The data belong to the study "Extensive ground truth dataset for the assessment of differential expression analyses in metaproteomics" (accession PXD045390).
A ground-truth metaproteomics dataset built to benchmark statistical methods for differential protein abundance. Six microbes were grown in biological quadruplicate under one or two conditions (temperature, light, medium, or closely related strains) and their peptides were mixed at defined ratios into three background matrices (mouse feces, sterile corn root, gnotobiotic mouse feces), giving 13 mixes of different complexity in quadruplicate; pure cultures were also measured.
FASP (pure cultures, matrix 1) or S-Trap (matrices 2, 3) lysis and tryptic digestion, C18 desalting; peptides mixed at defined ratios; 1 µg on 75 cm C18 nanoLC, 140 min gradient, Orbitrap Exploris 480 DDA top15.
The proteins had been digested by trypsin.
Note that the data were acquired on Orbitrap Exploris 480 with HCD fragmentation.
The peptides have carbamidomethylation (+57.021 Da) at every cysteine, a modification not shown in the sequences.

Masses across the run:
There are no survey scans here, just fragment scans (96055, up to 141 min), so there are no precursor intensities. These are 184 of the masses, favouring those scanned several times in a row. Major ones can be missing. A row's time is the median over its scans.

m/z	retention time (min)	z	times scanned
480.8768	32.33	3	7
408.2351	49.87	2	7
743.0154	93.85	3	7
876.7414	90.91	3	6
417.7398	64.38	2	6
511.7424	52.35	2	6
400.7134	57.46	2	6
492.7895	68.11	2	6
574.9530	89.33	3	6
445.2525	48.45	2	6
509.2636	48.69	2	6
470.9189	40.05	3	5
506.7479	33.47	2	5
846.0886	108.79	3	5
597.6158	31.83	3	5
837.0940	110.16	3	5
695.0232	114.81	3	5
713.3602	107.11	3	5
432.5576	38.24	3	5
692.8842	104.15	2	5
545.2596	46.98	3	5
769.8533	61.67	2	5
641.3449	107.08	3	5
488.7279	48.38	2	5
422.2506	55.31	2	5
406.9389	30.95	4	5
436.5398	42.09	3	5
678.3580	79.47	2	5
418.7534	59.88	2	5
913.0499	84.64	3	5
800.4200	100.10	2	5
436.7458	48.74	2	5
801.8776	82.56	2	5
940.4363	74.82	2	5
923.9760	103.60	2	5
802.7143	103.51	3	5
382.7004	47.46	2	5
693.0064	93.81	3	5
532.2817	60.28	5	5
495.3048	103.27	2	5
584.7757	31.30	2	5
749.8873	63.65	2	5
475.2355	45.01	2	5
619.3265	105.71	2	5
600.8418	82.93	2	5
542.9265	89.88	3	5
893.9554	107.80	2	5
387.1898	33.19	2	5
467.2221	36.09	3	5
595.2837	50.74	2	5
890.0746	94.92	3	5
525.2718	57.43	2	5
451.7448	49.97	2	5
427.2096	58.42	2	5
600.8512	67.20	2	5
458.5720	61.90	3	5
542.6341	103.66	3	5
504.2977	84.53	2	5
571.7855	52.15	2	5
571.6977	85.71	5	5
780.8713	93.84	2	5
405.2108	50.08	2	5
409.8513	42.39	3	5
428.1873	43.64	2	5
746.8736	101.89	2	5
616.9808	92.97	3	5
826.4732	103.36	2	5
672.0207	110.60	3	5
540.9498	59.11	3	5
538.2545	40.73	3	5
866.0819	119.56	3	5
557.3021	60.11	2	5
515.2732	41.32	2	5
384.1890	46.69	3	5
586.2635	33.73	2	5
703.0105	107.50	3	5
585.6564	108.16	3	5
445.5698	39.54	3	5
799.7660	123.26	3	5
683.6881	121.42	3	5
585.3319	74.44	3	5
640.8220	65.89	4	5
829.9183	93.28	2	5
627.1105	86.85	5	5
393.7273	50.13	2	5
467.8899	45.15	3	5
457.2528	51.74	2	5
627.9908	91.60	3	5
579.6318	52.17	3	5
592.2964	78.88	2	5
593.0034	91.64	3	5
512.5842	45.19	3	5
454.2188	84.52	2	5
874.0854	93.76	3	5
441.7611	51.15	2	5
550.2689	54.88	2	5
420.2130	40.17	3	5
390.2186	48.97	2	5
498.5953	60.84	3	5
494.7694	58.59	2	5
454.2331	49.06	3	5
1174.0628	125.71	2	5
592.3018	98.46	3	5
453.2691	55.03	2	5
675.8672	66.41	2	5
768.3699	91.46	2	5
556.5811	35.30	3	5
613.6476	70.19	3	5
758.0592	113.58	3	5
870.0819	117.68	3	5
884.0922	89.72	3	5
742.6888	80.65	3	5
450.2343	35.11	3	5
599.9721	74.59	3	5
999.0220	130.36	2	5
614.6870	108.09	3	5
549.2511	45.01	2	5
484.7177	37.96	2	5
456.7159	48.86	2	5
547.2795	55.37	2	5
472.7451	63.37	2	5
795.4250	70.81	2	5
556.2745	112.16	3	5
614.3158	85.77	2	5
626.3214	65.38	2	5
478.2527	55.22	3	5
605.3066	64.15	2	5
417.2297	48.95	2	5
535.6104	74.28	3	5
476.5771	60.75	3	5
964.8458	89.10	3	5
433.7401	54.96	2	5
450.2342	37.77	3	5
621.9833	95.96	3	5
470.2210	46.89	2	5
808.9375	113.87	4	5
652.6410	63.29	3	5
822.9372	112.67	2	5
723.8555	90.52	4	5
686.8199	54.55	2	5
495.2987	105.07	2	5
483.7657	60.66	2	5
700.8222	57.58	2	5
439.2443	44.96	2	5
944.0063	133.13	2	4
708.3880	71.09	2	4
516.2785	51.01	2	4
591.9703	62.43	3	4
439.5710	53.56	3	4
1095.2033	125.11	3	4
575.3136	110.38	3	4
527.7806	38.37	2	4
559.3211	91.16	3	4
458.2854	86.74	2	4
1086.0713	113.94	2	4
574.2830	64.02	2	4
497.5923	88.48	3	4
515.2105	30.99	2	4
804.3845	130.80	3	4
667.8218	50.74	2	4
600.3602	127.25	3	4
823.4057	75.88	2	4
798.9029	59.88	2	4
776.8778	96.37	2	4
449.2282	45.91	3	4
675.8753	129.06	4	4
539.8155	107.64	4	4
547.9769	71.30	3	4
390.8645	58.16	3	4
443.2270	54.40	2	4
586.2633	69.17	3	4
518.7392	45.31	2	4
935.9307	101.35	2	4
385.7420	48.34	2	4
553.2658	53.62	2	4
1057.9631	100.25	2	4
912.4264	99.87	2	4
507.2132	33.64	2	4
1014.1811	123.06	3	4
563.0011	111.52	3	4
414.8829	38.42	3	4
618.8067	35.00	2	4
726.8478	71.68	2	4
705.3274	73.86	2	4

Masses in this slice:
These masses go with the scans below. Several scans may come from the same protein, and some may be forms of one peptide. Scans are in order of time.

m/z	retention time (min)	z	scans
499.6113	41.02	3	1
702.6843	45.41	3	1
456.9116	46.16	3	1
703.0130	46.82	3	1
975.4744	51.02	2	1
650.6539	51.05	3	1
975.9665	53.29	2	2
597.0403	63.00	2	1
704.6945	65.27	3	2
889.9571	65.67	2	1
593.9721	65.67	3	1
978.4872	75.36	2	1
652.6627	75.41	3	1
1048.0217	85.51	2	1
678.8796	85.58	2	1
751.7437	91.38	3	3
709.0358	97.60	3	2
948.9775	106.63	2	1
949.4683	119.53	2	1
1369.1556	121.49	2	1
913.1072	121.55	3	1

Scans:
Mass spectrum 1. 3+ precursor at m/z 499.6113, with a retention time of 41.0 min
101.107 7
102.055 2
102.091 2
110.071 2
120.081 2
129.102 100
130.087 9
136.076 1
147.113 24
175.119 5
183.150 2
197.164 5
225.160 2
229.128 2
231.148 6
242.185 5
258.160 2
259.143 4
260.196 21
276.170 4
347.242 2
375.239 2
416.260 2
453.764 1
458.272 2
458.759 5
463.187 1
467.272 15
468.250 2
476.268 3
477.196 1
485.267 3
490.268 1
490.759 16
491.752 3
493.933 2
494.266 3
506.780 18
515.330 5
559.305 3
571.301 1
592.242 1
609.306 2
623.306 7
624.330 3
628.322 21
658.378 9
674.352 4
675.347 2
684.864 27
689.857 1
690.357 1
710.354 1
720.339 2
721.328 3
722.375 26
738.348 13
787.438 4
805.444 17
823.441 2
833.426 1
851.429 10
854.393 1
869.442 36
Sequences that fit: {"KLNEPREDVAVAR": "99%"}
Peak labels: [(175.119, "y1"), (416.260, "y4"), (515.330, "y5"), (506.780, "y9^2"), (571.301, "y10^2"), (628.322, "y11^2"), (684.864, "y12^2"), (242.185, "b2"), (485.267, "b4"), (491.752, "b8^2"), (229.128, "y2-NH3"), (225.160, "b2-NH3"), (468.250, "b4-NH3"), (101.107, "a1"), (493.933, "precursor-NH3^3"), (102.055, "imm E"), (494.266, "precursor-NH3^3 iso1")]
Looks chimeric with: KFVM[Oxidation]SELK (2+, m/z 499.27): y1 147.113, y2 260.196, b2 276.170, b3 375.239, y4 476.268, b5 609.306, y5 623.306, y6 722.375, b6 738.348, b7 851.429, y7 869.442

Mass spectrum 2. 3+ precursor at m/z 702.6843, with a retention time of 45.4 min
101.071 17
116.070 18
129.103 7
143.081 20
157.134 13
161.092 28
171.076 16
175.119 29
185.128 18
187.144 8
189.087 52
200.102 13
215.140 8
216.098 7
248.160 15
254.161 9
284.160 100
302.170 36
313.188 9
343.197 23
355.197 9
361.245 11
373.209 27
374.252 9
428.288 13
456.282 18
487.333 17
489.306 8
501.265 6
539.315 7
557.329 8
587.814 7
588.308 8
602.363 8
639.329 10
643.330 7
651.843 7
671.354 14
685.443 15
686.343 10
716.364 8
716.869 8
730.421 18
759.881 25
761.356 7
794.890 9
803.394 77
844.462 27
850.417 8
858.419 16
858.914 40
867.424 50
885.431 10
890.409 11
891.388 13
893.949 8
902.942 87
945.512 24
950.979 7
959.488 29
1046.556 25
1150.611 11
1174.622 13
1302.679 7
Sequences that fit: {"STLAQSSEQQTTNGADIAKR": "99%"}
Peak labels: [(175.119, "y1"), (374.252, "y3"), (487.333, "y4"), (602.363, "y5"), (730.421, "y7"), (844.462, "y8"), (945.512, "y9"), (1046.556, "y10"), (1174.622, "y11"), (587.814, "y11^2"), (1302.679, "y12"), (651.843, "y12^2"), (716.364, "y13^2"), (759.881, "y14^2"), (803.394, "y15^2"), (867.424, "y16^2"), (902.942, "y17^2"), (959.488, "y18^2"), (189.087, "b2"), (302.170, "b3"), (373.209, "b4"), (501.265, "b5"), (643.330, "y12-NH3^2"), (794.890, "y15-NH3^2"), (858.419, "y16-H2O^2"), (858.914, "y16-NH3^2"), (893.949, "y17-H2O^2"), (950.979, "y18-NH3^2"), (171.076, "b2-H2O"), (284.160, "b3-H2O"), (355.197, "b4-H2O"), (161.092, "a2"), (157.134, "int(LA-CO)"), (185.128, "int(LA)"), (187.144, "int(TL-CO)"), (200.102, "int(AQ)"), (215.140, "int(TL)"), (216.098, "int(QS)"), (313.188, "int(LAQ)"), (101.071, "imm Q"), (716.869, "y13^2 iso1")]

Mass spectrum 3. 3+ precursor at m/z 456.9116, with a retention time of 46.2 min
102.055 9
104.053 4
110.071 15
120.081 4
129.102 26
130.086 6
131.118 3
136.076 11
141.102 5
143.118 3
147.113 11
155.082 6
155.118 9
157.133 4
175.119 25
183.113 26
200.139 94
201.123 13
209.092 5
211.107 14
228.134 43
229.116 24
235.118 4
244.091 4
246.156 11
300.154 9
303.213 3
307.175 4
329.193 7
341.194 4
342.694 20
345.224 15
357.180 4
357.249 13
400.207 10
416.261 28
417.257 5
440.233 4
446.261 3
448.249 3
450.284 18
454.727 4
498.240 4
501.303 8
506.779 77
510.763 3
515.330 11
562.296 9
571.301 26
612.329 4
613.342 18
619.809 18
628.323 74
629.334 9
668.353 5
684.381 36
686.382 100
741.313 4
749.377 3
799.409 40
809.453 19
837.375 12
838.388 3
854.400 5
Relative to scan 1, this peptide measures about 128.10 Da lighter. Shared peaks include scan 1's y1, y4, y5, y9^2, y10^2 and y11^2.
Sequences that fit: {"LNEPREDVAVAR": "99%"}
Peak labels: [(175.119, "y1"), (246.156, "y2"), (345.224, "y3"), (416.261, "y4"), (515.330, "y5"), (506.779, "y9^2"), (571.301, "y10^2"), (628.323, "y11^2"), (228.134, "b2"), (357.180, "b3"), (854.400, "b7"), (562.296, "b10^2"), (619.809, "y11-NH3^2"), (211.107, "b2-NH3"), (837.375, "b7-NH3"), (200.139, "a2"), (244.091, "int(NE)"), (102.055, "imm E")]

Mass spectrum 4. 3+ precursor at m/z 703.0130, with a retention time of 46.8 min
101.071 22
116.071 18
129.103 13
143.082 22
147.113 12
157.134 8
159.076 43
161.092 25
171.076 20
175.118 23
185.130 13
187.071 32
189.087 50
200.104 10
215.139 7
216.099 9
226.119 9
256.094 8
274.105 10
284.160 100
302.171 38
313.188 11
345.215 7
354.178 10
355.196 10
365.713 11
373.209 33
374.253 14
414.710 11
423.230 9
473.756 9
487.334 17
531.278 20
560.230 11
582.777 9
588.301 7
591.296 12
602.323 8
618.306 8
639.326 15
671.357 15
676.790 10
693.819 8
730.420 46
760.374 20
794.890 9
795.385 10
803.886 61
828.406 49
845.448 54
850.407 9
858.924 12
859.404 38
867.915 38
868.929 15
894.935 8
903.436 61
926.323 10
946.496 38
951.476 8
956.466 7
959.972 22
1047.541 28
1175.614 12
Against scan 2, this peptide measures about 0.99 Da heavier. Recurring here: that scan's b2, b3, b4, y1, y3, y4 and y7. Shifted by that mass, divided by the ion's charge: scan 2's y8 to 845.448, y9 to 946.496, y10 to 1047.541, y14^2 to 760.374, y15^2 to 803.886.
Sequences that fit: {"STLAQSSEQQTTN[Deamidated]GADIAKR": "99%"}
Peak labels: [(175.118, "y1"), (374.253, "y3"), (487.334, "y4"), (730.420, "y7"), (365.713, "y7^2"), (845.448, "y8"), (423.230, "y8^2"), (946.496, "y9"), (473.756, "y9^2"), (1047.541, "y10"), (760.374, "y14^2"), (803.886, "y15^2"), (867.915, "y16^2"), (903.436, "y17^2"), (959.972, "y18^2"), (189.087, "b2"), (302.171, "b3"), (373.209, "b4"), (588.301, "b6"), (414.710, "y8-NH3^2"), (794.890, "y15-H2O^2"), (859.404, "y16-NH3^2"), (171.076, "b2-H2O"), (284.160, "b3-H2O"), (355.196, "b4-H2O"), (161.092, "a2"), (345.215, "a4"), (157.134, "int(LA-CO)"), (159.076, "int(AD-CO)"), (185.130, "int(LA)"), (187.071, "int(AD)"), (200.104, "int(AQ)"), (215.139, "int(TL)"), (216.099, "int(QS)"), (256.094, "int(TN[Deamidated]G-H2O)"), (274.105, "int(TN[Deamidated]G)"), (313.188, "int(LAQ)"), (101.071, "imm Q"), (795.385, "y15-H2O^2 iso1")]

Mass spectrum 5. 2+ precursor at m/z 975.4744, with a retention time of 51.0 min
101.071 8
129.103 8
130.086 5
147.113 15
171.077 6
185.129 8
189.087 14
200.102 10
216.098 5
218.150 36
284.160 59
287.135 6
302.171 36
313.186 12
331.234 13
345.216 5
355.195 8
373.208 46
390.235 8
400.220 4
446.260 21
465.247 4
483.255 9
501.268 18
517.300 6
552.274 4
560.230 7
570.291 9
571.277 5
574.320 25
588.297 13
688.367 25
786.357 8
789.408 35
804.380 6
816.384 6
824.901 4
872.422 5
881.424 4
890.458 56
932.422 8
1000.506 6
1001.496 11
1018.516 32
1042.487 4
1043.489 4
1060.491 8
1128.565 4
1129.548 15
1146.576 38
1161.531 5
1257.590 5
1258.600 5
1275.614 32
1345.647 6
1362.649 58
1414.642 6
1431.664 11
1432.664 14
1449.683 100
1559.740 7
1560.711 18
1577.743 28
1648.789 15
Compared with scan 2, this peptide measures about 156.10 Da lighter. The peaks in common include scan 2's b2, b3, b4 and b5. Shifted by that mass: scan 2's y3 to 218.150 (y2 here), y4 to 331.234 (y3 here), y5 to 446.260 (y4 here), y7 to 574.320 (y6 here), y8 to 688.367 (y7 here).
Sequences that fit: {"STLAQSSEQQTTNGADIAK": "99%"}
Peak labels: [(147.113, "y1"), (218.150, "y2"), (331.234, "y3"), (446.260, "y4"), (517.300, "y5"), (574.320, "y6"), (688.367, "y7"), (789.408, "y8"), (890.458, "y9"), (1018.516, "y10"), (1146.576, "y11"), (1275.614, "y12"), (1362.649, "y13"), (1449.683, "y14"), (1577.743, "y15"), (1648.789, "y16"), (189.087, "b2"), (302.171, "b3"), (373.208, "b4"), (501.268, "b5"), (588.297, "b6"), (804.380, "b8"), (1060.491, "b10"), (1161.531, "b11"), (129.103, "y1-H2O"), (130.086, "y1-NH3"), (1000.506, "y10-H2O"), (1001.496, "y10-NH3"), (1128.565, "y11-H2O"), (1129.548, "y11-NH3"), (1258.600, "y12-NH3"), (1431.664, "y14-H2O"), (1432.664, "y14-NH3"), (1559.740, "y15-H2O"), (1560.711, "y15-NH3"), (816.384, "y16-NH3^2"), (872.422, "y17-H2O^2"), (171.077, "b2-H2O"), (284.160, "b3-H2O"), (355.195, "b4-H2O"), (483.255, "b5-H2O"), (570.291, "b6-H2O"), (571.277, "b6-NH3"), (786.357, "b8-H2O"), (1042.487, "b10-H2O"), (345.216, "a4"), (185.129, "int(LA)"), (200.102, "int(AQ)"), (216.098, "int(QS)"), (287.135, "int(AQS)"), (313.186, "int(LAQ)"), (400.220, "int(LAQS)"), (101.071, "imm Q"), (1043.489, "b10-H2O iso1")]

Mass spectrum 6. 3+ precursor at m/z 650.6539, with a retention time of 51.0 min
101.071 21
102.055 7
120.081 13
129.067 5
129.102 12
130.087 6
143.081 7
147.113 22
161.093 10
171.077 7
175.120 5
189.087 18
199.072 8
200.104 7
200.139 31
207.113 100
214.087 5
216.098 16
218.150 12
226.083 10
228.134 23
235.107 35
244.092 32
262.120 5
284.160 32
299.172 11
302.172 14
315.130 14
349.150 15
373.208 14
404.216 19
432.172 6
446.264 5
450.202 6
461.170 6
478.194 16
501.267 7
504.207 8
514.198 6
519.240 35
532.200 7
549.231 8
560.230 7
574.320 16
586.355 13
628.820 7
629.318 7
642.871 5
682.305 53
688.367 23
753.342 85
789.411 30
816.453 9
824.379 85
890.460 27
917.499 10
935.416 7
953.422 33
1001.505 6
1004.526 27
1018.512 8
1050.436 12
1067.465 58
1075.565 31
The same neutral mass as scan 5, at another charge and at about the same time. Shared peaks include that scan's y1, y2, y4, y6, y7, y8, y9 and y10.
Sequences that fit: {"STLAQSSEQQTTNGADIAK": "99%"}
Peak labels: [(147.113, "y1"), (218.150, "y2"), (446.264, "y4"), (574.320, "y6"), (688.367, "y7"), (789.411, "y8"), (890.460, "y9"), (1018.512, "y10"), (189.087, "b2"), (302.172, "b3"), (373.208, "b4"), (501.267, "b5"), (129.102, "y1-H2O"), (130.087, "y1-NH3"), (200.139, "y2-H2O"), (171.077, "b2-H2O"), (284.160, "b3-H2O"), (161.093, "a2"), (244.092, "int(GAD)"), (432.172, "int(QSSE)"), (101.071, "imm Q"), (102.055, "imm E")]

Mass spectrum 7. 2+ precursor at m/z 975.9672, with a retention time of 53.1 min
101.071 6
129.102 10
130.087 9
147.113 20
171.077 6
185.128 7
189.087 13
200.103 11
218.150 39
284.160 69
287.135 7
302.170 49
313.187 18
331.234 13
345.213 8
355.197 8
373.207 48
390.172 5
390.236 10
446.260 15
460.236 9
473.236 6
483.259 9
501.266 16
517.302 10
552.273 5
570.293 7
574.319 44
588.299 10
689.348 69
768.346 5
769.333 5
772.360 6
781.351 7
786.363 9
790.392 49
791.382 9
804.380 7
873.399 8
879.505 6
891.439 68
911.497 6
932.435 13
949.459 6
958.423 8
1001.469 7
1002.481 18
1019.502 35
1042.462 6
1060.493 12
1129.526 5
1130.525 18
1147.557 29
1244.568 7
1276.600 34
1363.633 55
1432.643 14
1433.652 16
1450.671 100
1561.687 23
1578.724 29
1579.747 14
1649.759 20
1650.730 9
Compared with scan 6, this peptide measures about 0.98 Da heavier. Recurring here: scan 6's b2, b3, b4, b5, y1, y2, y4 and y6. Shifted by that mass: that scan's y7 to 689.348, y8 to 790.392, y9 to 891.439, y10 to 1019.502.
Sequences that fit: {"STLAQSSEQQTTN[Deamidated]GADIAK": "99%"}
Peak labels: [(147.113, "y1"), (218.150, "y2"), (331.234, "y3"), (446.260, "y4"), (517.302, "y5"), (574.319, "y6"), (689.348, "y7"), (790.392, "y8"), (891.439, "y9"), (1019.502, "y10"), (1147.557, "y11"), (1276.600, "y12"), (1363.633, "y13"), (1450.671, "y14"), (1578.724, "y15"), (1649.759, "y16"), (189.087, "b2"), (302.170, "b3"), (373.207, "b4"), (501.266, "b5"), (588.299, "b6"), (804.380, "b8"), (932.435, "b9"), (1060.493, "b10"), (129.102, "y1-H2O"), (130.087, "y1-NH3"), (1002.481, "y10-NH3"), (1130.525, "y11-NH3"), (1432.643, "y14-H2O"), (1433.652, "y14-NH3"), (1561.687, "y15-NH3"), (781.351, "y15-NH3^2"), (171.077, "b2-H2O"), (284.160, "b3-H2O"), (355.197, "b4-H2O"), (483.259, "b5-H2O"), (570.293, "b6-H2O"), (786.363, "b8-H2O"), (1244.568, "b12-H2O"), (345.213, "a4"), (185.128, "int(LA)"), (200.103, "int(AQ)"), (287.135, "int(AQS)"), (313.187, "int(LAQ)"), (101.071, "imm Q")]

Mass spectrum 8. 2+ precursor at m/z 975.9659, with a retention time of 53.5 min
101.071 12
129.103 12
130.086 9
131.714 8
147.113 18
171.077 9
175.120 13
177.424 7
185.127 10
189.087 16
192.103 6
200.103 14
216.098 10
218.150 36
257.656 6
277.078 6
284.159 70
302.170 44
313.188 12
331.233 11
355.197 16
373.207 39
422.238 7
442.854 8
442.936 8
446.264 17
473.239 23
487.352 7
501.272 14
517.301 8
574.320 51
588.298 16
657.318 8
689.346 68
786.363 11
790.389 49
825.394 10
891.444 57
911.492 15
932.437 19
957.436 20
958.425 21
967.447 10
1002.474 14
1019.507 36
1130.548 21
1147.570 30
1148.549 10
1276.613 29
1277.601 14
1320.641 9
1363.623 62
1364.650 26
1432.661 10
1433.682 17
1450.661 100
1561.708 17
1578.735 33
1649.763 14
The same precursor as scan 7 and at about the same time. The peaks in common include scan 7's y9, y10, y11, y12, y13, y14, y15 and y16.
Sequences that fit: {"STLAQSSEQQTTN[Deamidated]GADIAK": "99%"}
Peak labels: [(147.113, "y1"), (218.150, "y2"), (331.233, "y3"), (446.264, "y4"), (517.301, "y5"), (574.320, "y6"), (689.346, "y7"), (790.389, "y8"), (891.444, "y9"), (1019.507, "y10"), (1147.570, "y11"), (1276.613, "y12"), (1363.623, "y13"), (1450.661, "y14"), (1578.735, "y15"), (1649.763, "y16"), (825.394, "y16^2"), (189.087, "b2"), (302.170, "b3"), (373.207, "b4"), (501.272, "b5"), (588.298, "b6"), (932.437, "b9"), (129.103, "y1-H2O"), (130.086, "y1-NH3"), (1002.474, "y10-NH3"), (1130.548, "y11-NH3"), (1432.661, "y14-H2O"), (1561.708, "y15-NH3"), (171.077, "b2-H2O"), (284.159, "b3-H2O"), (355.197, "b4-H2O"), (657.318, "b7-H2O"), (786.363, "b8-H2O"), (967.447, "precursor-NH3^2"), (185.127, "int(LA)"), (200.103, "int(AQ)"), (216.098, "int(QS)"), (313.188, "int(LAQ)"), (101.071, "imm Q")]

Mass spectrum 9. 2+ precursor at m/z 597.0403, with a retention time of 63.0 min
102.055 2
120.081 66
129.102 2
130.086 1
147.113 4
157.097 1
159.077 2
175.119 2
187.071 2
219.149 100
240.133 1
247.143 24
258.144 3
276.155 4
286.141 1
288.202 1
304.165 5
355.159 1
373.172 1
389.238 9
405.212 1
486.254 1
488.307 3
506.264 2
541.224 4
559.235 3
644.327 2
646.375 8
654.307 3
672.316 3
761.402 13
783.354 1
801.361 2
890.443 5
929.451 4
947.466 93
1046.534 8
Sequences that fit: unassigned
Some peaks fit a peptide that may have been co-isolated: FVGEDGTVIEK (2+, m/z 597.31): y1 147.113, b2 247.143, y2 276.155, b3 304.165, y3 389.238, y4 488.307, y6 646.375, y7 761.402, y8 890.443, y9 947.466, y10 1046.534

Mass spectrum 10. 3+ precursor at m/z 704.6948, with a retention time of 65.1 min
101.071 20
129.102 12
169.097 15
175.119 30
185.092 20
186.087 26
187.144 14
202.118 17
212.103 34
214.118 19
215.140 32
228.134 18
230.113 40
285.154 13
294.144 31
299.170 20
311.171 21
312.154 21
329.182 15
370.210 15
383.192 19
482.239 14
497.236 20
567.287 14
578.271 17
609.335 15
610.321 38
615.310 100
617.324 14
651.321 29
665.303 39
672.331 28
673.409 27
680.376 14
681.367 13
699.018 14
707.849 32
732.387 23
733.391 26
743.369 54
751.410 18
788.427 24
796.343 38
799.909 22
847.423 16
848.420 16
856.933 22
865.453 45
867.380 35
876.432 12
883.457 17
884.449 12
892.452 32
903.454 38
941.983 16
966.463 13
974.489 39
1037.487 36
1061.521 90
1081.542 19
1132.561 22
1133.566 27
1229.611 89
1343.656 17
Sequences that fit: {"QTVANLAANPASADDGELAKR": "95%"}
Peak labels: [(175.119, "y1"), (788.427, "y7"), (903.454, "y8"), (974.489, "y9"), (1061.521, "y10"), (1132.561, "y11"), (1229.611, "y12"), (615.310, "y12^2"), (1343.656, "y13"), (672.331, "y13^2"), (707.849, "y14^2"), (743.369, "y15^2"), (799.909, "y16^2"), (856.933, "y17^2"), (892.452, "y18^2"), (941.983, "y19^2"), (230.113, "b2"), (329.182, "b3"), (883.457, "b9"), (848.420, "y17-NH3^2"), (212.103, "b2-H2O"), (311.171, "b3-H2O"), (312.154, "b3-NH3"), (383.192, "b4-NH3"), (497.236, "b5-NH3"), (609.335, "b6-H2O"), (610.321, "b6-NH3"), (680.376, "b7-H2O"), (751.410, "b8-H2O"), (865.453, "b9-H2O"), (101.071, "a1"), (202.118, "a2"), (699.018, "precursor-NH3^3"), (169.097, "int(PA)"), (186.087, "int(AN)"), (228.134, "int(NL)"), (285.154, "int(VAN)"), (299.170, "int(ANL)"), (370.210, "int(ANLA)")]
Looks chimeric with: IHGTNQPQSIGLAMSSGCVR (3+, m/z 705.01): y5 578.271, b6 651.321, y6 665.303, y7 796.343, y8 867.380, b8 876.432, y10 1037.487, b11 1133.566

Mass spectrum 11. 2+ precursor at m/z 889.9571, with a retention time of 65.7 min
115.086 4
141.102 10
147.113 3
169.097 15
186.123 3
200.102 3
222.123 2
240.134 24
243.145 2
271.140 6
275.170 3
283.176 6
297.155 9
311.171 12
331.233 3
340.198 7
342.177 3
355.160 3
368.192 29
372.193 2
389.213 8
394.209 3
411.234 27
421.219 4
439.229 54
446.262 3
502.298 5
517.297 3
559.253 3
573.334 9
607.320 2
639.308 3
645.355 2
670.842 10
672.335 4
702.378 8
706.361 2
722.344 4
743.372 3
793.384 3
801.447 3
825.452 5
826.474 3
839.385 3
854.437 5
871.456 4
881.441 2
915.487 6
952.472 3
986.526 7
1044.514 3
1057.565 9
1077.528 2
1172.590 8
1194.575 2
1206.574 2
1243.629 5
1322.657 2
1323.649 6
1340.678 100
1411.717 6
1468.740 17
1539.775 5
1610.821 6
Sequences that fit: {"APAAGAPADAANVEALNQK": "99%"}
Peak labels: [(147.113, "y1"), (275.170, "y2"), (389.213, "y3"), (502.298, "y4"), (573.334, "y5"), (702.378, "y6"), (801.447, "y7"), (915.487, "y8"), (986.526, "y9"), (1057.565, "y10"), (1172.590, "y11"), (1243.629, "y12"), (1340.678, "y13"), (670.842, "y13^2"), (1411.717, "y14"), (706.361, "y14^2"), (1468.740, "y15"), (1539.775, "y16"), (1610.821, "y17"), (854.437, "y18^2"), (169.097, "b2"), (240.134, "b3"), (311.171, "b4"), (368.192, "b5"), (439.229, "b6"), (607.320, "b8"), (722.344, "b9"), (793.384, "b10"), (1077.528, "b13"), (1206.574, "b14"), (1322.657, "y13-H2O"), (1323.649, "y13-NH3"), (222.123, "b3-H2O"), (421.219, "b6-H2O"), (141.102, "a2"), (283.176, "a4"), (340.198, "a5"), (411.234, "a6"), (881.441, "precursor-NH3^2"), (200.102, "int(AAG)"), (271.140, "int(AAGA)"), (297.155, "int(PAAG)"), (355.160, "int(APAD)")]

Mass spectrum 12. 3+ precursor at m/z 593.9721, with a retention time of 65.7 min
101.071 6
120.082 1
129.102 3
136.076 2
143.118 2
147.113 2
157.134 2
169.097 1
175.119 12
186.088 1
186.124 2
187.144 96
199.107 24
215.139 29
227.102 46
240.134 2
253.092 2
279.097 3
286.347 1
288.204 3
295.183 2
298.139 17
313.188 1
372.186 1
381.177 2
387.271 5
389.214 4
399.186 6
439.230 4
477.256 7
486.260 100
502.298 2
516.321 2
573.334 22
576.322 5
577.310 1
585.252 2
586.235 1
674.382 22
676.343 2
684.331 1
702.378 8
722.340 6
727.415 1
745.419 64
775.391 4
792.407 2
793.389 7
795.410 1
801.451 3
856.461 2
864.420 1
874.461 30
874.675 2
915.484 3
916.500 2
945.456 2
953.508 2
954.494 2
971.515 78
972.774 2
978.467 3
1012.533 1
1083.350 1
Sequences that fit: {"APAAGAPADAANVEALNQK with an M+1 precursor": "90%"}
Peak labels: [(147.113, "y1"), (389.214, "y3"), (502.298, "y4"), (573.334, "y5"), (702.378, "y6"), (801.451, "y7"), (915.484, "y8"), (169.097, "b2"), (240.134, "b3"), (439.230, "b6"), (722.340, "b9"), (793.389, "b10"), (864.420, "b11"), (978.467, "b12"), (129.102, "y1-H2O"), (372.186, "y3-NH3"), (101.071, "imm Q")]

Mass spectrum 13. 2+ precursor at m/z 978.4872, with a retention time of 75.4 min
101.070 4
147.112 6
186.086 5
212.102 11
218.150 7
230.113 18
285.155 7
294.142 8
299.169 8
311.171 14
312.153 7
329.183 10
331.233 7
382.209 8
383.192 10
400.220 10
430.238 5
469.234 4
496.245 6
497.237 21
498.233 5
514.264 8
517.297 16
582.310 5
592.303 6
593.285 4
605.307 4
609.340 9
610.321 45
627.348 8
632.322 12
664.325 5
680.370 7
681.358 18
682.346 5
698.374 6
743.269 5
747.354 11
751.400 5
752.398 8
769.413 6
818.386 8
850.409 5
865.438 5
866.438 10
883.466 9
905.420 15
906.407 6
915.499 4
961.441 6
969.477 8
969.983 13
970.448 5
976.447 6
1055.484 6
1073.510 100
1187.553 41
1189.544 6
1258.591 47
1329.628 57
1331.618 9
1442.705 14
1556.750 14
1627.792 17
Against scan 10, the neutral mass is about 156.10 Da lighter. Recurring here: that scan's b2, b3 and b9. Shifted by that mass: scan 10's y7 to 632.322 (y6 here), y8 to 747.354 (y7 here), y9 to 818.386 (y8 here), y10 to 905.420 (y9 here), y11 to 976.447 (y10 here).
Sequences that fit: {"QTVANLAANPASADDGELAK": "95%"}
Peak labels: [(147.112, "y1"), (218.150, "y2"), (331.233, "y3"), (517.297, "y5"), (632.322, "y6"), (747.354, "y7"), (818.386, "y8"), (905.420, "y9"), (976.447, "y10"), (1073.510, "y11"), (1187.553, "y12"), (1258.591, "y13"), (1329.628, "y14"), (1442.705, "y15"), (1556.750, "y16"), (1627.792, "y17"), (230.113, "b2"), (329.183, "b3"), (400.220, "b4"), (514.264, "b5"), (627.348, "b6"), (698.374, "b7"), (769.413, "b8"), (883.466, "b9"), (1055.484, "y11-H2O"), (212.102, "b2-H2O"), (311.171, "b3-H2O"), (312.153, "b3-NH3"), (382.209, "b4-H2O"), (383.192, "b4-NH3"), (496.245, "b5-H2O"), (497.237, "b5-NH3"), (609.340, "b6-H2O"), (610.321, "b6-NH3"), (680.370, "b7-H2O"), (681.358, "b7-NH3"), (751.400, "b8-H2O"), (752.398, "b8-NH3"), (865.438, "b9-H2O"), (866.438, "b9-NH3"), (101.070, "a1"), (969.477, "precursor-H2O^2"), (969.983, "precursor-NH3^2"), (186.086, "int(AN)"), (285.155, "int(VAN)"), (299.169, "int(ANL)")]

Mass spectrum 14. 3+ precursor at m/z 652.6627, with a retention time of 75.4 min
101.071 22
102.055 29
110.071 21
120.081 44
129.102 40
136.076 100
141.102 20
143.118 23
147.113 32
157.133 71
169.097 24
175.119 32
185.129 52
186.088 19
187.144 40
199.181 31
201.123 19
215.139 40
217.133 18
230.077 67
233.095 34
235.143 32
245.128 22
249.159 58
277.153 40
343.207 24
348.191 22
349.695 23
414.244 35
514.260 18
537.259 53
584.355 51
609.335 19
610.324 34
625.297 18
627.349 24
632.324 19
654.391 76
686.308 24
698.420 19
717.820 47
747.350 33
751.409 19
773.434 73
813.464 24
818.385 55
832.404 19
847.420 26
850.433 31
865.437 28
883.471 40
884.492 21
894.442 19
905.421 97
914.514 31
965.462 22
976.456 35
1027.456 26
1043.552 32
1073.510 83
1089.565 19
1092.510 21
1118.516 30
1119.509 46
Same neutral mass as scan 13, at another charge and at about the same time. Shared peaks include that scan's b6, y1, y6, y7, y8, y9, y10 and y11.
Sequences that fit: {"QTVANLAANPASADDGELAK": "85%", "something unlisted": "15%"}
Peak labels: [(147.113, "y1"), (632.324, "y6"), (747.350, "y7"), (818.385, "y8"), (905.421, "y9"), (976.456, "y10"), (1073.510, "y11"), (537.259, "y11^2"), (514.260, "b5"), (627.349, "b6"), (129.102, "y1-H2O"), (201.123, "y2-NH3"), (609.335, "b6-H2O"), (610.324, "b6-NH3"), (751.409, "b8-H2O"), (101.071, "a1"), (102.055, "imm E")]

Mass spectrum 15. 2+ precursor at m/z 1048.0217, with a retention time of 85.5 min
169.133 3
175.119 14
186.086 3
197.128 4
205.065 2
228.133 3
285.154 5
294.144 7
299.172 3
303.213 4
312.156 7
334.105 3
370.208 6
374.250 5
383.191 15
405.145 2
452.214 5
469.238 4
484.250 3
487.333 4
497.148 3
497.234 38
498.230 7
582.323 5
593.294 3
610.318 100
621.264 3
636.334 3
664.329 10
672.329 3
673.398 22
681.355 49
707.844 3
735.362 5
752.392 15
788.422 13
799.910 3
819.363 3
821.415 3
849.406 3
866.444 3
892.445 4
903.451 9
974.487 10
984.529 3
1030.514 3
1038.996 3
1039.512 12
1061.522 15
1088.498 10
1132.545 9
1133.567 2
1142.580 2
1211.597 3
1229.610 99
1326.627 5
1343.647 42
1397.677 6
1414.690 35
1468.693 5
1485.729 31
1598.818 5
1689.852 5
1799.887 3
Against scan 10, the neutral mass is about 17.03 Da lighter. The peaks in common include scan 10's y9, y10, y12, y13, y13^2, y14^2, y16^2 and y18^2. Shifted by that mass: scan 10's b3 to 312.156, b9 to 866.444.
Sequences that fit: {"Q[Ammonia-loss]TVANLAANPASADDGELAKR": "70%", "something unlisted": "30%"}
Peak labels: [(175.119, "y1"), (303.213, "y2"), (374.250, "y3"), (487.333, "y4"), (673.398, "y6"), (788.422, "y7"), (903.451, "y8"), (974.487, "y9"), (1061.522, "y10"), (1229.610, "y12"), (1343.647, "y13"), (672.329, "y13^2"), (1414.690, "y14"), (707.844, "y14^2"), (1485.729, "y15"), (1598.818, "y16"), (799.910, "y16^2"), (892.445, "y18^2"), (312.156, "b3"), (383.191, "b4"), (497.234, "b5"), (610.318, "b6"), (681.355, "b7"), (752.392, "b8"), (866.444, "b9"), (1211.597, "y12-H2O"), (1326.627, "y13-NH3"), (1468.693, "y15-NH3"), (294.144, "b3-H2O"), (593.294, "b6-NH3"), (664.329, "b7-NH3"), (735.362, "b8-NH3"), (849.406, "b9-NH3"), (469.238, "a5"), (582.323, "a6"), (1039.512, "precursor-NH3^2"), (186.086, "int(AN)"), (228.133, "int(NL)"), (285.154, "int(VAN)"), (299.172, "int(ANL)"), (370.208, "int(ANLA)")]

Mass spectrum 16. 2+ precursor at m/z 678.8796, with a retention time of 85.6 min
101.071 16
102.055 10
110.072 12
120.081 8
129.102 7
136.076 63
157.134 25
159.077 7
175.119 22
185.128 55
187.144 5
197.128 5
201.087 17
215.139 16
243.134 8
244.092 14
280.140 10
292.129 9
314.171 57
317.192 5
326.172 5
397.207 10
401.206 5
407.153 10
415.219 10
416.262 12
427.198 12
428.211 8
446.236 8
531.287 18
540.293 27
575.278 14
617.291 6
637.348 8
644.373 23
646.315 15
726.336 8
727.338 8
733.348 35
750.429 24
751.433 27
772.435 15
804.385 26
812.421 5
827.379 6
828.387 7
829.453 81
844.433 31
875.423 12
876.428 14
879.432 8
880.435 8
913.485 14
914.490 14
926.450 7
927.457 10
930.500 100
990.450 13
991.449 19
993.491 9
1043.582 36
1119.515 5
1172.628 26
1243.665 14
Sequences that fit: {"IAELTGQLDQLR": "99%"}
Peak labels: [(175.119, "y1"), (416.262, "y3"), (531.287, "y4"), (644.373, "y5"), (772.435, "y6"), (829.453, "y7"), (930.500, "y8"), (1043.582, "y9"), (1172.628, "y10"), (1243.665, "y11"), (185.128, "b2"), (314.171, "b3"), (812.421, "y7-NH3"), (157.134, "a2"), (159.077, "int(TG)"), (187.144, "int(LT-CO)"), (197.128, "int(LT-H2O)"), (201.087, "int(AE)"), (215.139, "int(LT)"), (243.134, "int(EL)"), (244.092, "int(DQ)"), (401.206, "int(ELTG)"), (415.219, "int(AELT)"), (101.071, "imm Q"), (102.055, "imm E")]
Looks chimeric with: AAHFLPLYQDAASAEEAAR (3+, m/z 677.67): b3 280.140, y3 317.192, y4 446.236, b5 540.293, y5 575.278, b6 637.348, y6 646.315, y7 733.348, b7 750.429, y8 804.385, y9 875.423, y10 990.450

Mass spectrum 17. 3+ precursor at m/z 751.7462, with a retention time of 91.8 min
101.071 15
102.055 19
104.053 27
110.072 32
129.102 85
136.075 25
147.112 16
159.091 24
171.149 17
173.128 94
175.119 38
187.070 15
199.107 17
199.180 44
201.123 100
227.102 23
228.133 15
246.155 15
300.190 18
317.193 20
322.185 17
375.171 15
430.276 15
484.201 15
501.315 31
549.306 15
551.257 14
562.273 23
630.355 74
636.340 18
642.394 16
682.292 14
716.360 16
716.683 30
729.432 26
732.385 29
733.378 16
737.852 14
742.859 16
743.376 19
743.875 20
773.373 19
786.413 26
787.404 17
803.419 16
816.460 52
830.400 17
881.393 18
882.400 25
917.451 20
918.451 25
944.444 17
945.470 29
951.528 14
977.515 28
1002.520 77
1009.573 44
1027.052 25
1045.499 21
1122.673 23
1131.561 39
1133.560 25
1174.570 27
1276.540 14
Sequences that fit: {"SLVSVRPVGNIEGESVEAIAAR": "99%"}
Peak labels: [(175.119, "y1"), (246.155, "y2"), (317.193, "y3"), (430.276, "y4"), (501.315, "y5"), (630.355, "y6"), (729.432, "y7"), (816.460, "y8"), (1002.520, "y10"), (1131.561, "y11"), (977.515, "y19^2"), (1027.052, "y20^2"), (201.123, "b2"), (300.190, "b3"), (642.394, "b6"), (1009.573, "b10"), (1122.673, "b11"), (173.128, "a2"), (187.070, "int(EG)"), (228.133, "int(NI)"), (102.055, "imm E")]

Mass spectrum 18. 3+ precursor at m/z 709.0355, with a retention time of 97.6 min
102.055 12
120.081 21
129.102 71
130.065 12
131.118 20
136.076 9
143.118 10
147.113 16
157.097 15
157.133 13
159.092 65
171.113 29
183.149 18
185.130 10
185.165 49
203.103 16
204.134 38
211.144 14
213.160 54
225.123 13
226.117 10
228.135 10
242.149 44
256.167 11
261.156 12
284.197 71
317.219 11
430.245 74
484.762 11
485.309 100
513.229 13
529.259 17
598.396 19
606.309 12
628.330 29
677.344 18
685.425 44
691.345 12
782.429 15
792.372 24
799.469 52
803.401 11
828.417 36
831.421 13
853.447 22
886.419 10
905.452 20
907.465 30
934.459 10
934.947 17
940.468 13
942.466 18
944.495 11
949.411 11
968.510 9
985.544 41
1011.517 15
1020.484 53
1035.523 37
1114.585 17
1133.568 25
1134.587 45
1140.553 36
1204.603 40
Sequences that fit: {"VKN[Deamidated]GDLPGASAEWNSLPALGK": "65%", "VKN[Deamidated]GDLPGASAEWNSLPAIGK": "30%"}
I/L variants: identical fragment masses.
Peak labels (first sequence): [(147.113, "y1"), (204.134, "y2"), (317.219, "y3"), (485.309, "y5"), (598.396, "y6"), (685.425, "y7"), (799.469, "y8"), (985.544, "y9"), (1114.585, "y10"), (628.330, "b6"), (853.447, "b9"), (940.468, "b10"), (1011.517, "b11"), (1140.553, "b12"), (129.102, "y1-H2O"), (968.510, "y9-NH3"), (484.762, "y9-NH3^2"), (211.144, "b2-NH3"), (226.117, "int(PGA)"), (242.149, "int(ALG)"), (513.229, "int(PGASAE)"), (102.055, "imm E"), (159.092, "imm W")]

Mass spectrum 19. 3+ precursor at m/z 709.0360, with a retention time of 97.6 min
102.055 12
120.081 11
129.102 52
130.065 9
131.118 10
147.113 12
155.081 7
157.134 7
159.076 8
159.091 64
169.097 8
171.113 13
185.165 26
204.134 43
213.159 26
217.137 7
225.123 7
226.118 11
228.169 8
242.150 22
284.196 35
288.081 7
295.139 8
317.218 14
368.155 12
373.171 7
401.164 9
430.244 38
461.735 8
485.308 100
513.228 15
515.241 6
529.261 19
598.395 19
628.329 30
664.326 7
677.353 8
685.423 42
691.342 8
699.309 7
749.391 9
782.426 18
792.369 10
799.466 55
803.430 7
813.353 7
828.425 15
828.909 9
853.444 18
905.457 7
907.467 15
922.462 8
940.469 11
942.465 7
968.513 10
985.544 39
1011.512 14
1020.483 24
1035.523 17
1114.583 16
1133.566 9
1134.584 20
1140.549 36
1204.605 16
Sequences that fit: {"VKN[Deamidated]GDLPGASAEWNSLPALGK": "65%", "VKN[Deamidated]GDLPGASAEWNSLPAIGK": "30%"}
I/L variants: identical fragment masses.
Peak labels (first sequence): [(147.113, "y1"), (204.134, "y2"), (317.218, "y3"), (485.308, "y5"), (598.395, "y6"), (685.423, "y7"), (799.466, "y8"), (985.544, "y9"), (1114.583, "y10"), (749.391, "y15^2"), (228.169, "b2"), (515.241, "b5"), (628.329, "b6"), (853.444, "b9"), (940.469, "b10"), (1011.512, "b11"), (1140.549, "b12"), (129.102, "y1-H2O"), (968.513, "y9-NH3"), (922.462, "b10-H2O"), (461.735, "b10-H2O^2"), (155.081, "int(PG)"), (159.076, "int(AS)"), (169.097, "int(PA)"), (171.113, "int(LG)"), (226.118, "int(PGA)"), (242.150, "int(ALG)"), (288.081, "int(N[Deamidated]GD)"), (401.164, "int(N[Deamidated]GDL)"), (513.228, "int(PGASAE)"), (102.055, "imm E"), (159.091, "imm W")]

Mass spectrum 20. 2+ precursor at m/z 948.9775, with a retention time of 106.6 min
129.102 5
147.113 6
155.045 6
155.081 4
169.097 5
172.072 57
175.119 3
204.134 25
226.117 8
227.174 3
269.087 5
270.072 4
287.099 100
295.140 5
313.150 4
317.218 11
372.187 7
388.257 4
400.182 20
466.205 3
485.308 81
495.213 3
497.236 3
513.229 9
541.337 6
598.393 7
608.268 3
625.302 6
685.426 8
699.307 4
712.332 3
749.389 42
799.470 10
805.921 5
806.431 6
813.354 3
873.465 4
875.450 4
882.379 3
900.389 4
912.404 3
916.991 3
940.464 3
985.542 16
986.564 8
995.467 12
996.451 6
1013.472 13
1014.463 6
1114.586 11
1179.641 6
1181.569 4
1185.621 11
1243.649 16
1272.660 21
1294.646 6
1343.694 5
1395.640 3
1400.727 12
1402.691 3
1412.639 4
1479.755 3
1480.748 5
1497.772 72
Sequences that fit: {"NGDLPGASAEWNSLPALGK": "80%", "NGDLPGASAEWNSLPAIGK": "20%"}
I/L variants: identical fragment masses.
Peak labels (first sequence): [(147.113, "y1"), (204.134, "y2"), (317.218, "y3"), (388.257, "y4"), (485.308, "y5"), (598.393, "y6"), (685.426, "y7"), (799.470, "y8"), (985.542, "y9"), (1114.586, "y10"), (1185.621, "y11"), (1272.660, "y12"), (1343.694, "y13"), (1400.727, "y14"), (1497.772, "y15"), (749.389, "y15^2"), (805.921, "y16^2"), (172.072, "b2"), (287.099, "b3"), (400.182, "b4"), (497.236, "b5"), (625.302, "b7"), (712.332, "b8"), (912.404, "b10"), (1412.639, "b14"), (129.102, "y1-H2O"), (1479.755, "y15-H2O"), (1480.748, "y15-NH3"), (155.045, "b2-NH3"), (269.087, "b3-H2O"), (270.072, "b3-NH3"), (608.268, "b7-NH3"), (372.187, "a4"), (940.464, "precursor-NH3^2"), (155.081, "int(PG)"), (169.097, "int(PA)"), (226.117, "int(PGA)"), (313.150, "int(PGAS)"), (513.229, "int(PGASAE)")]

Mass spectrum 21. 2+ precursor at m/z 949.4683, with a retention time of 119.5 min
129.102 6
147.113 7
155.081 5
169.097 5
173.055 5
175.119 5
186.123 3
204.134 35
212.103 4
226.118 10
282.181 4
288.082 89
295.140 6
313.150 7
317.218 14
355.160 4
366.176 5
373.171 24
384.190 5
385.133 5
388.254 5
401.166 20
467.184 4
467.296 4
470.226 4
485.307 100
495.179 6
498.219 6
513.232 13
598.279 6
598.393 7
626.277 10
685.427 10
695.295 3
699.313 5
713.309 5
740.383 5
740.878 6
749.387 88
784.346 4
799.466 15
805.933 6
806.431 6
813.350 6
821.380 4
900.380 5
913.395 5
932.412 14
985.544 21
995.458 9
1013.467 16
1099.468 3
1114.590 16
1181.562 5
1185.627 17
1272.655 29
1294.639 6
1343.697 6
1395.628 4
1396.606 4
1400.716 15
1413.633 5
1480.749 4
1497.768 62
Sequences that fit: {"N[Deamidated]GDLPGASAEWNSLPALGK": "65%", "N[Deamidated]GDLPGASAEWNSLPAIGK": "30%"}
I/L variants: identical fragment masses.
Peak labels (first sequence): [(147.113, "y1"), (204.134, "y2"), (317.218, "y3"), (388.254, "y4"), (485.307, "y5"), (598.393, "y6"), (685.427, "y7"), (799.466, "y8"), (985.544, "y9"), (1114.590, "y10"), (1185.627, "y11"), (1272.655, "y12"), (1343.697, "y13"), (1400.716, "y14"), (1497.768, "y15"), (749.387, "y15^2"), (805.933, "y16^2"), (173.055, "b2"), (288.082, "b3"), (401.166, "b4"), (498.219, "b5"), (626.277, "b7"), (713.309, "b8"), (784.346, "b9"), (913.395, "b10"), (1099.468, "b11"), (1413.633, "b14"), (129.102, "y1-H2O"), (186.123, "y2-H2O"), (1480.749, "y15-NH3"), (740.383, "y15-H2O^2"), (740.878, "y15-NH3^2"), (695.295, "b8-H2O"), (1395.628, "b14-H2O"), (1396.606, "b14-NH3"), (373.171, "a4"), (470.226, "a5"), (598.279, "a7"), (155.081, "int(PG)"), (169.097, "int(PA)"), (226.118, "int(PGA)"), (282.181, "int(LPA)"), (313.150, "int(PGAS)"), (384.190, "int(PGASA)"), (513.232, "int(PGASAE)"), (806.431, "y16^2 iso1")]

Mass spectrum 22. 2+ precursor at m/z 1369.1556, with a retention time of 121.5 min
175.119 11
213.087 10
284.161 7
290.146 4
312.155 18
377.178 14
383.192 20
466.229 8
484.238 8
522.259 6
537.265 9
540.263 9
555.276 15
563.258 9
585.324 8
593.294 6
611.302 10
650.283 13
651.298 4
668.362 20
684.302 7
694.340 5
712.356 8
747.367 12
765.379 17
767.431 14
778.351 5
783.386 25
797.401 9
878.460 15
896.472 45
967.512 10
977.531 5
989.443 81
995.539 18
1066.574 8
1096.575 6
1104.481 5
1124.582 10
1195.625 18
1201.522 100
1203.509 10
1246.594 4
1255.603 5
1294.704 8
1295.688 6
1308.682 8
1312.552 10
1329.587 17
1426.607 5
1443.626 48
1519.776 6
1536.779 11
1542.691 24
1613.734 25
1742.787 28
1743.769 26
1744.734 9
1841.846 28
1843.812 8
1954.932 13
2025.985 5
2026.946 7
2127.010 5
Sequences that fit: {"EVPDVATAIVEAVNQPDPNQSWSDR": "99%"}
Peak labels: [(175.119, "y1"), (290.146, "y2"), (377.178, "y3"), (563.258, "y4"), (650.283, "y5"), (778.351, "y6"), (989.443, "y8"), (1104.481, "y9"), (1201.522, "y10"), (1329.587, "y11"), (1443.626, "y12"), (1542.691, "y13"), (1613.734, "y14"), (1742.787, "y15"), (1841.846, "y16"), (1954.932, "y17"), (2025.985, "y18"), (2127.010, "y19"), (540.263, "b5"), (611.302, "b6"), (712.356, "b7"), (783.386, "b8"), (896.472, "b9"), (995.539, "b10"), (1124.582, "b11"), (1195.625, "b12"), (1294.704, "b13"), (1536.779, "b15"), (1312.552, "y11-NH3"), (1426.607, "y12-NH3"), (1246.594, "y23-NH3^2"), (522.259, "b5-H2O"), (593.294, "b6-H2O"), (694.340, "b7-H2O"), (765.379, "b8-H2O"), (878.460, "b9-H2O"), (977.531, "b10-H2O"), (1519.776, "b15-NH3"), (213.087, "int(PD)"), (312.155, "int(VPD)"), (383.192, "int(PDVA)"), (484.238, "int(PDVAT)"), (555.276, "int(PDVATA)")]

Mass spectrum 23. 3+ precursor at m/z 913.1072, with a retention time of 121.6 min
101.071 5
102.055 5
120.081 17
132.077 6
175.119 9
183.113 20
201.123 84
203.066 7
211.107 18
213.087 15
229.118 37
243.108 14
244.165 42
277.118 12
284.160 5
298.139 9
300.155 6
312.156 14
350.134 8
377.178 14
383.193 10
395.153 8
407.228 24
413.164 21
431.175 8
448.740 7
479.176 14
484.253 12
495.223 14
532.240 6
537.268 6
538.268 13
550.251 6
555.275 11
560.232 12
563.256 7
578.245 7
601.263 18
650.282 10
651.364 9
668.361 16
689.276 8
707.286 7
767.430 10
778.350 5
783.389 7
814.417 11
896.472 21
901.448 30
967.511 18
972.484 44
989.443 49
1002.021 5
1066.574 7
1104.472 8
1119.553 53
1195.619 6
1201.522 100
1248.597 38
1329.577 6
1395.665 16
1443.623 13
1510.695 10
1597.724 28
The same neutral mass as scan 22, in a different charge state and at about the same time. Shared peaks include scan 22's y4, y5, y6, y8, y9, y10, y11 and y12.
Sequences that fit: {"EVPDVATAIVEAVNQPDPNQSWSDR": "98%"}
Peak labels: [(175.119, "y1"), (377.178, "y3"), (563.256, "y4"), (650.282, "y5"), (778.350, "y6"), (989.443, "y8"), (495.223, "y8^2"), (1104.472, "y9"), (1201.522, "y10"), (601.263, "y10^2"), (1329.577, "y11"), (1443.623, "y12"), (229.118, "b2"), (783.389, "b8"), (896.472, "b9"), (1195.619, "b12"), (211.107, "b2-H2O"), (102.055, "a1"), (201.123, "a2"), (300.155, "int(VEA)"), (312.156, "int(VPD)"), (383.193, "int(PDVA)"), (555.275, "int(PDVATA)"), (101.071, "imm Q")]
Looks chimeric with: EVSDFEFASYLMYPK (2+, m/z 913.42): y2 244.165, y3 407.228, b4 431.175, y4 538.268, b5 578.245, b6 707.286, y6 814.417, y7 901.448, y8 972.484, y9 1119.553, y10 1248.597, y11 1395.665, y12 1510.695, y13 1597.724

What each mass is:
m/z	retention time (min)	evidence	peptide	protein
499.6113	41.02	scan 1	KLNEPREDVAVAR	Transmembrane protein (Q1MAQ5)
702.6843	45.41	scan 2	STLAQSSEQQTTNGADIAKR	Transmembrane protein (Q1MAQ5)
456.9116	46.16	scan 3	LNEPREDVAVAR	Transmembrane protein (Q1MAQ5)
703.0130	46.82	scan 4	STLAQSSEQQTTN[Deamidated]GADIAKR	Transmembrane protein (Q1MAQ5)
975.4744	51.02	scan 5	STLAQSSEQQTTNGADIAK	Transmembrane protein (Q1MAQ5)
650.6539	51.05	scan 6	STLAQSSEQQTTNGADIAK	Transmembrane protein (Q1MAQ5)
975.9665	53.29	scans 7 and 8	STLAQSSEQQTTN[Deamidated]GADIAK	Transmembrane protein (Q1MAQ5)
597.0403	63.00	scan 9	no label	-
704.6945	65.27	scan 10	QTVANLAANPASADDGELAKR	Transmembrane protein (Q1MAQ5)
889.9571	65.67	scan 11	APAAGAPADAANVEALNQK	Transmembrane protein (Q1MAQ5)
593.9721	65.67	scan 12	APAAGAPADAANVEALNQK with an M+1 precursor	Transmembrane protein (Q1MAQ5)
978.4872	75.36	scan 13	QTVANLAANPASADDGELAK	Transmembrane protein (Q1MAQ5)
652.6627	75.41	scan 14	QTVANLAANPASADDGELAK	Transmembrane protein (Q1MAQ5)
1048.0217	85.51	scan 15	Q[Ammonia-loss]TVANLAANPASADDGELAKR (uncertain)	Transmembrane protein (Q1MAQ5), if the peptide is right
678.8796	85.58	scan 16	IAELTGQLDQLR	Transmembrane protein (Q1MAQ5)
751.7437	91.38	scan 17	SLVSVRPVGNIEGESVEAIAAR	Transmembrane protein (Q1MAQ5)
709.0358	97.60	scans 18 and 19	VKN[Deamidated]GDLPGASAEWNSLPALGK (I or L uncertain)	Transmembrane protein (Q1MAQ5)
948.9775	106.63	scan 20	NGDLPGASAEWNSLPALGK (I or L uncertain)	Transmembrane protein (Q1MAQ5)
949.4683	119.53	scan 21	N[Deamidated]GDLPGASAEWNSLPALGK (I or L uncertain)	Transmembrane protein (Q1MAQ5)
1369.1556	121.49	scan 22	EVPDVATAIVEAVNQPDPNQSWSDR	Transmembrane protein (Q1MAQ5)
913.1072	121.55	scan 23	EVPDVATAIVEAVNQPDPNQSWSDR	Transmembrane protein (Q1MAQ5)

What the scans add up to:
- Scans 1, 2, 3, 4, 5, 6, 7, 8, 10, 11, 12, 13, 14, 16, 17, 18, 19, 20, 21, 22 and 23: 12 peptides of Transmembrane protein (RL4497, Q1MAQ5, Rhizobium johnstonii). These scans cover residues 158-178, 188-238, 245-257, 311-335, 342-363 and 368-388 of its 423 residues. Scan 15 may belong here too.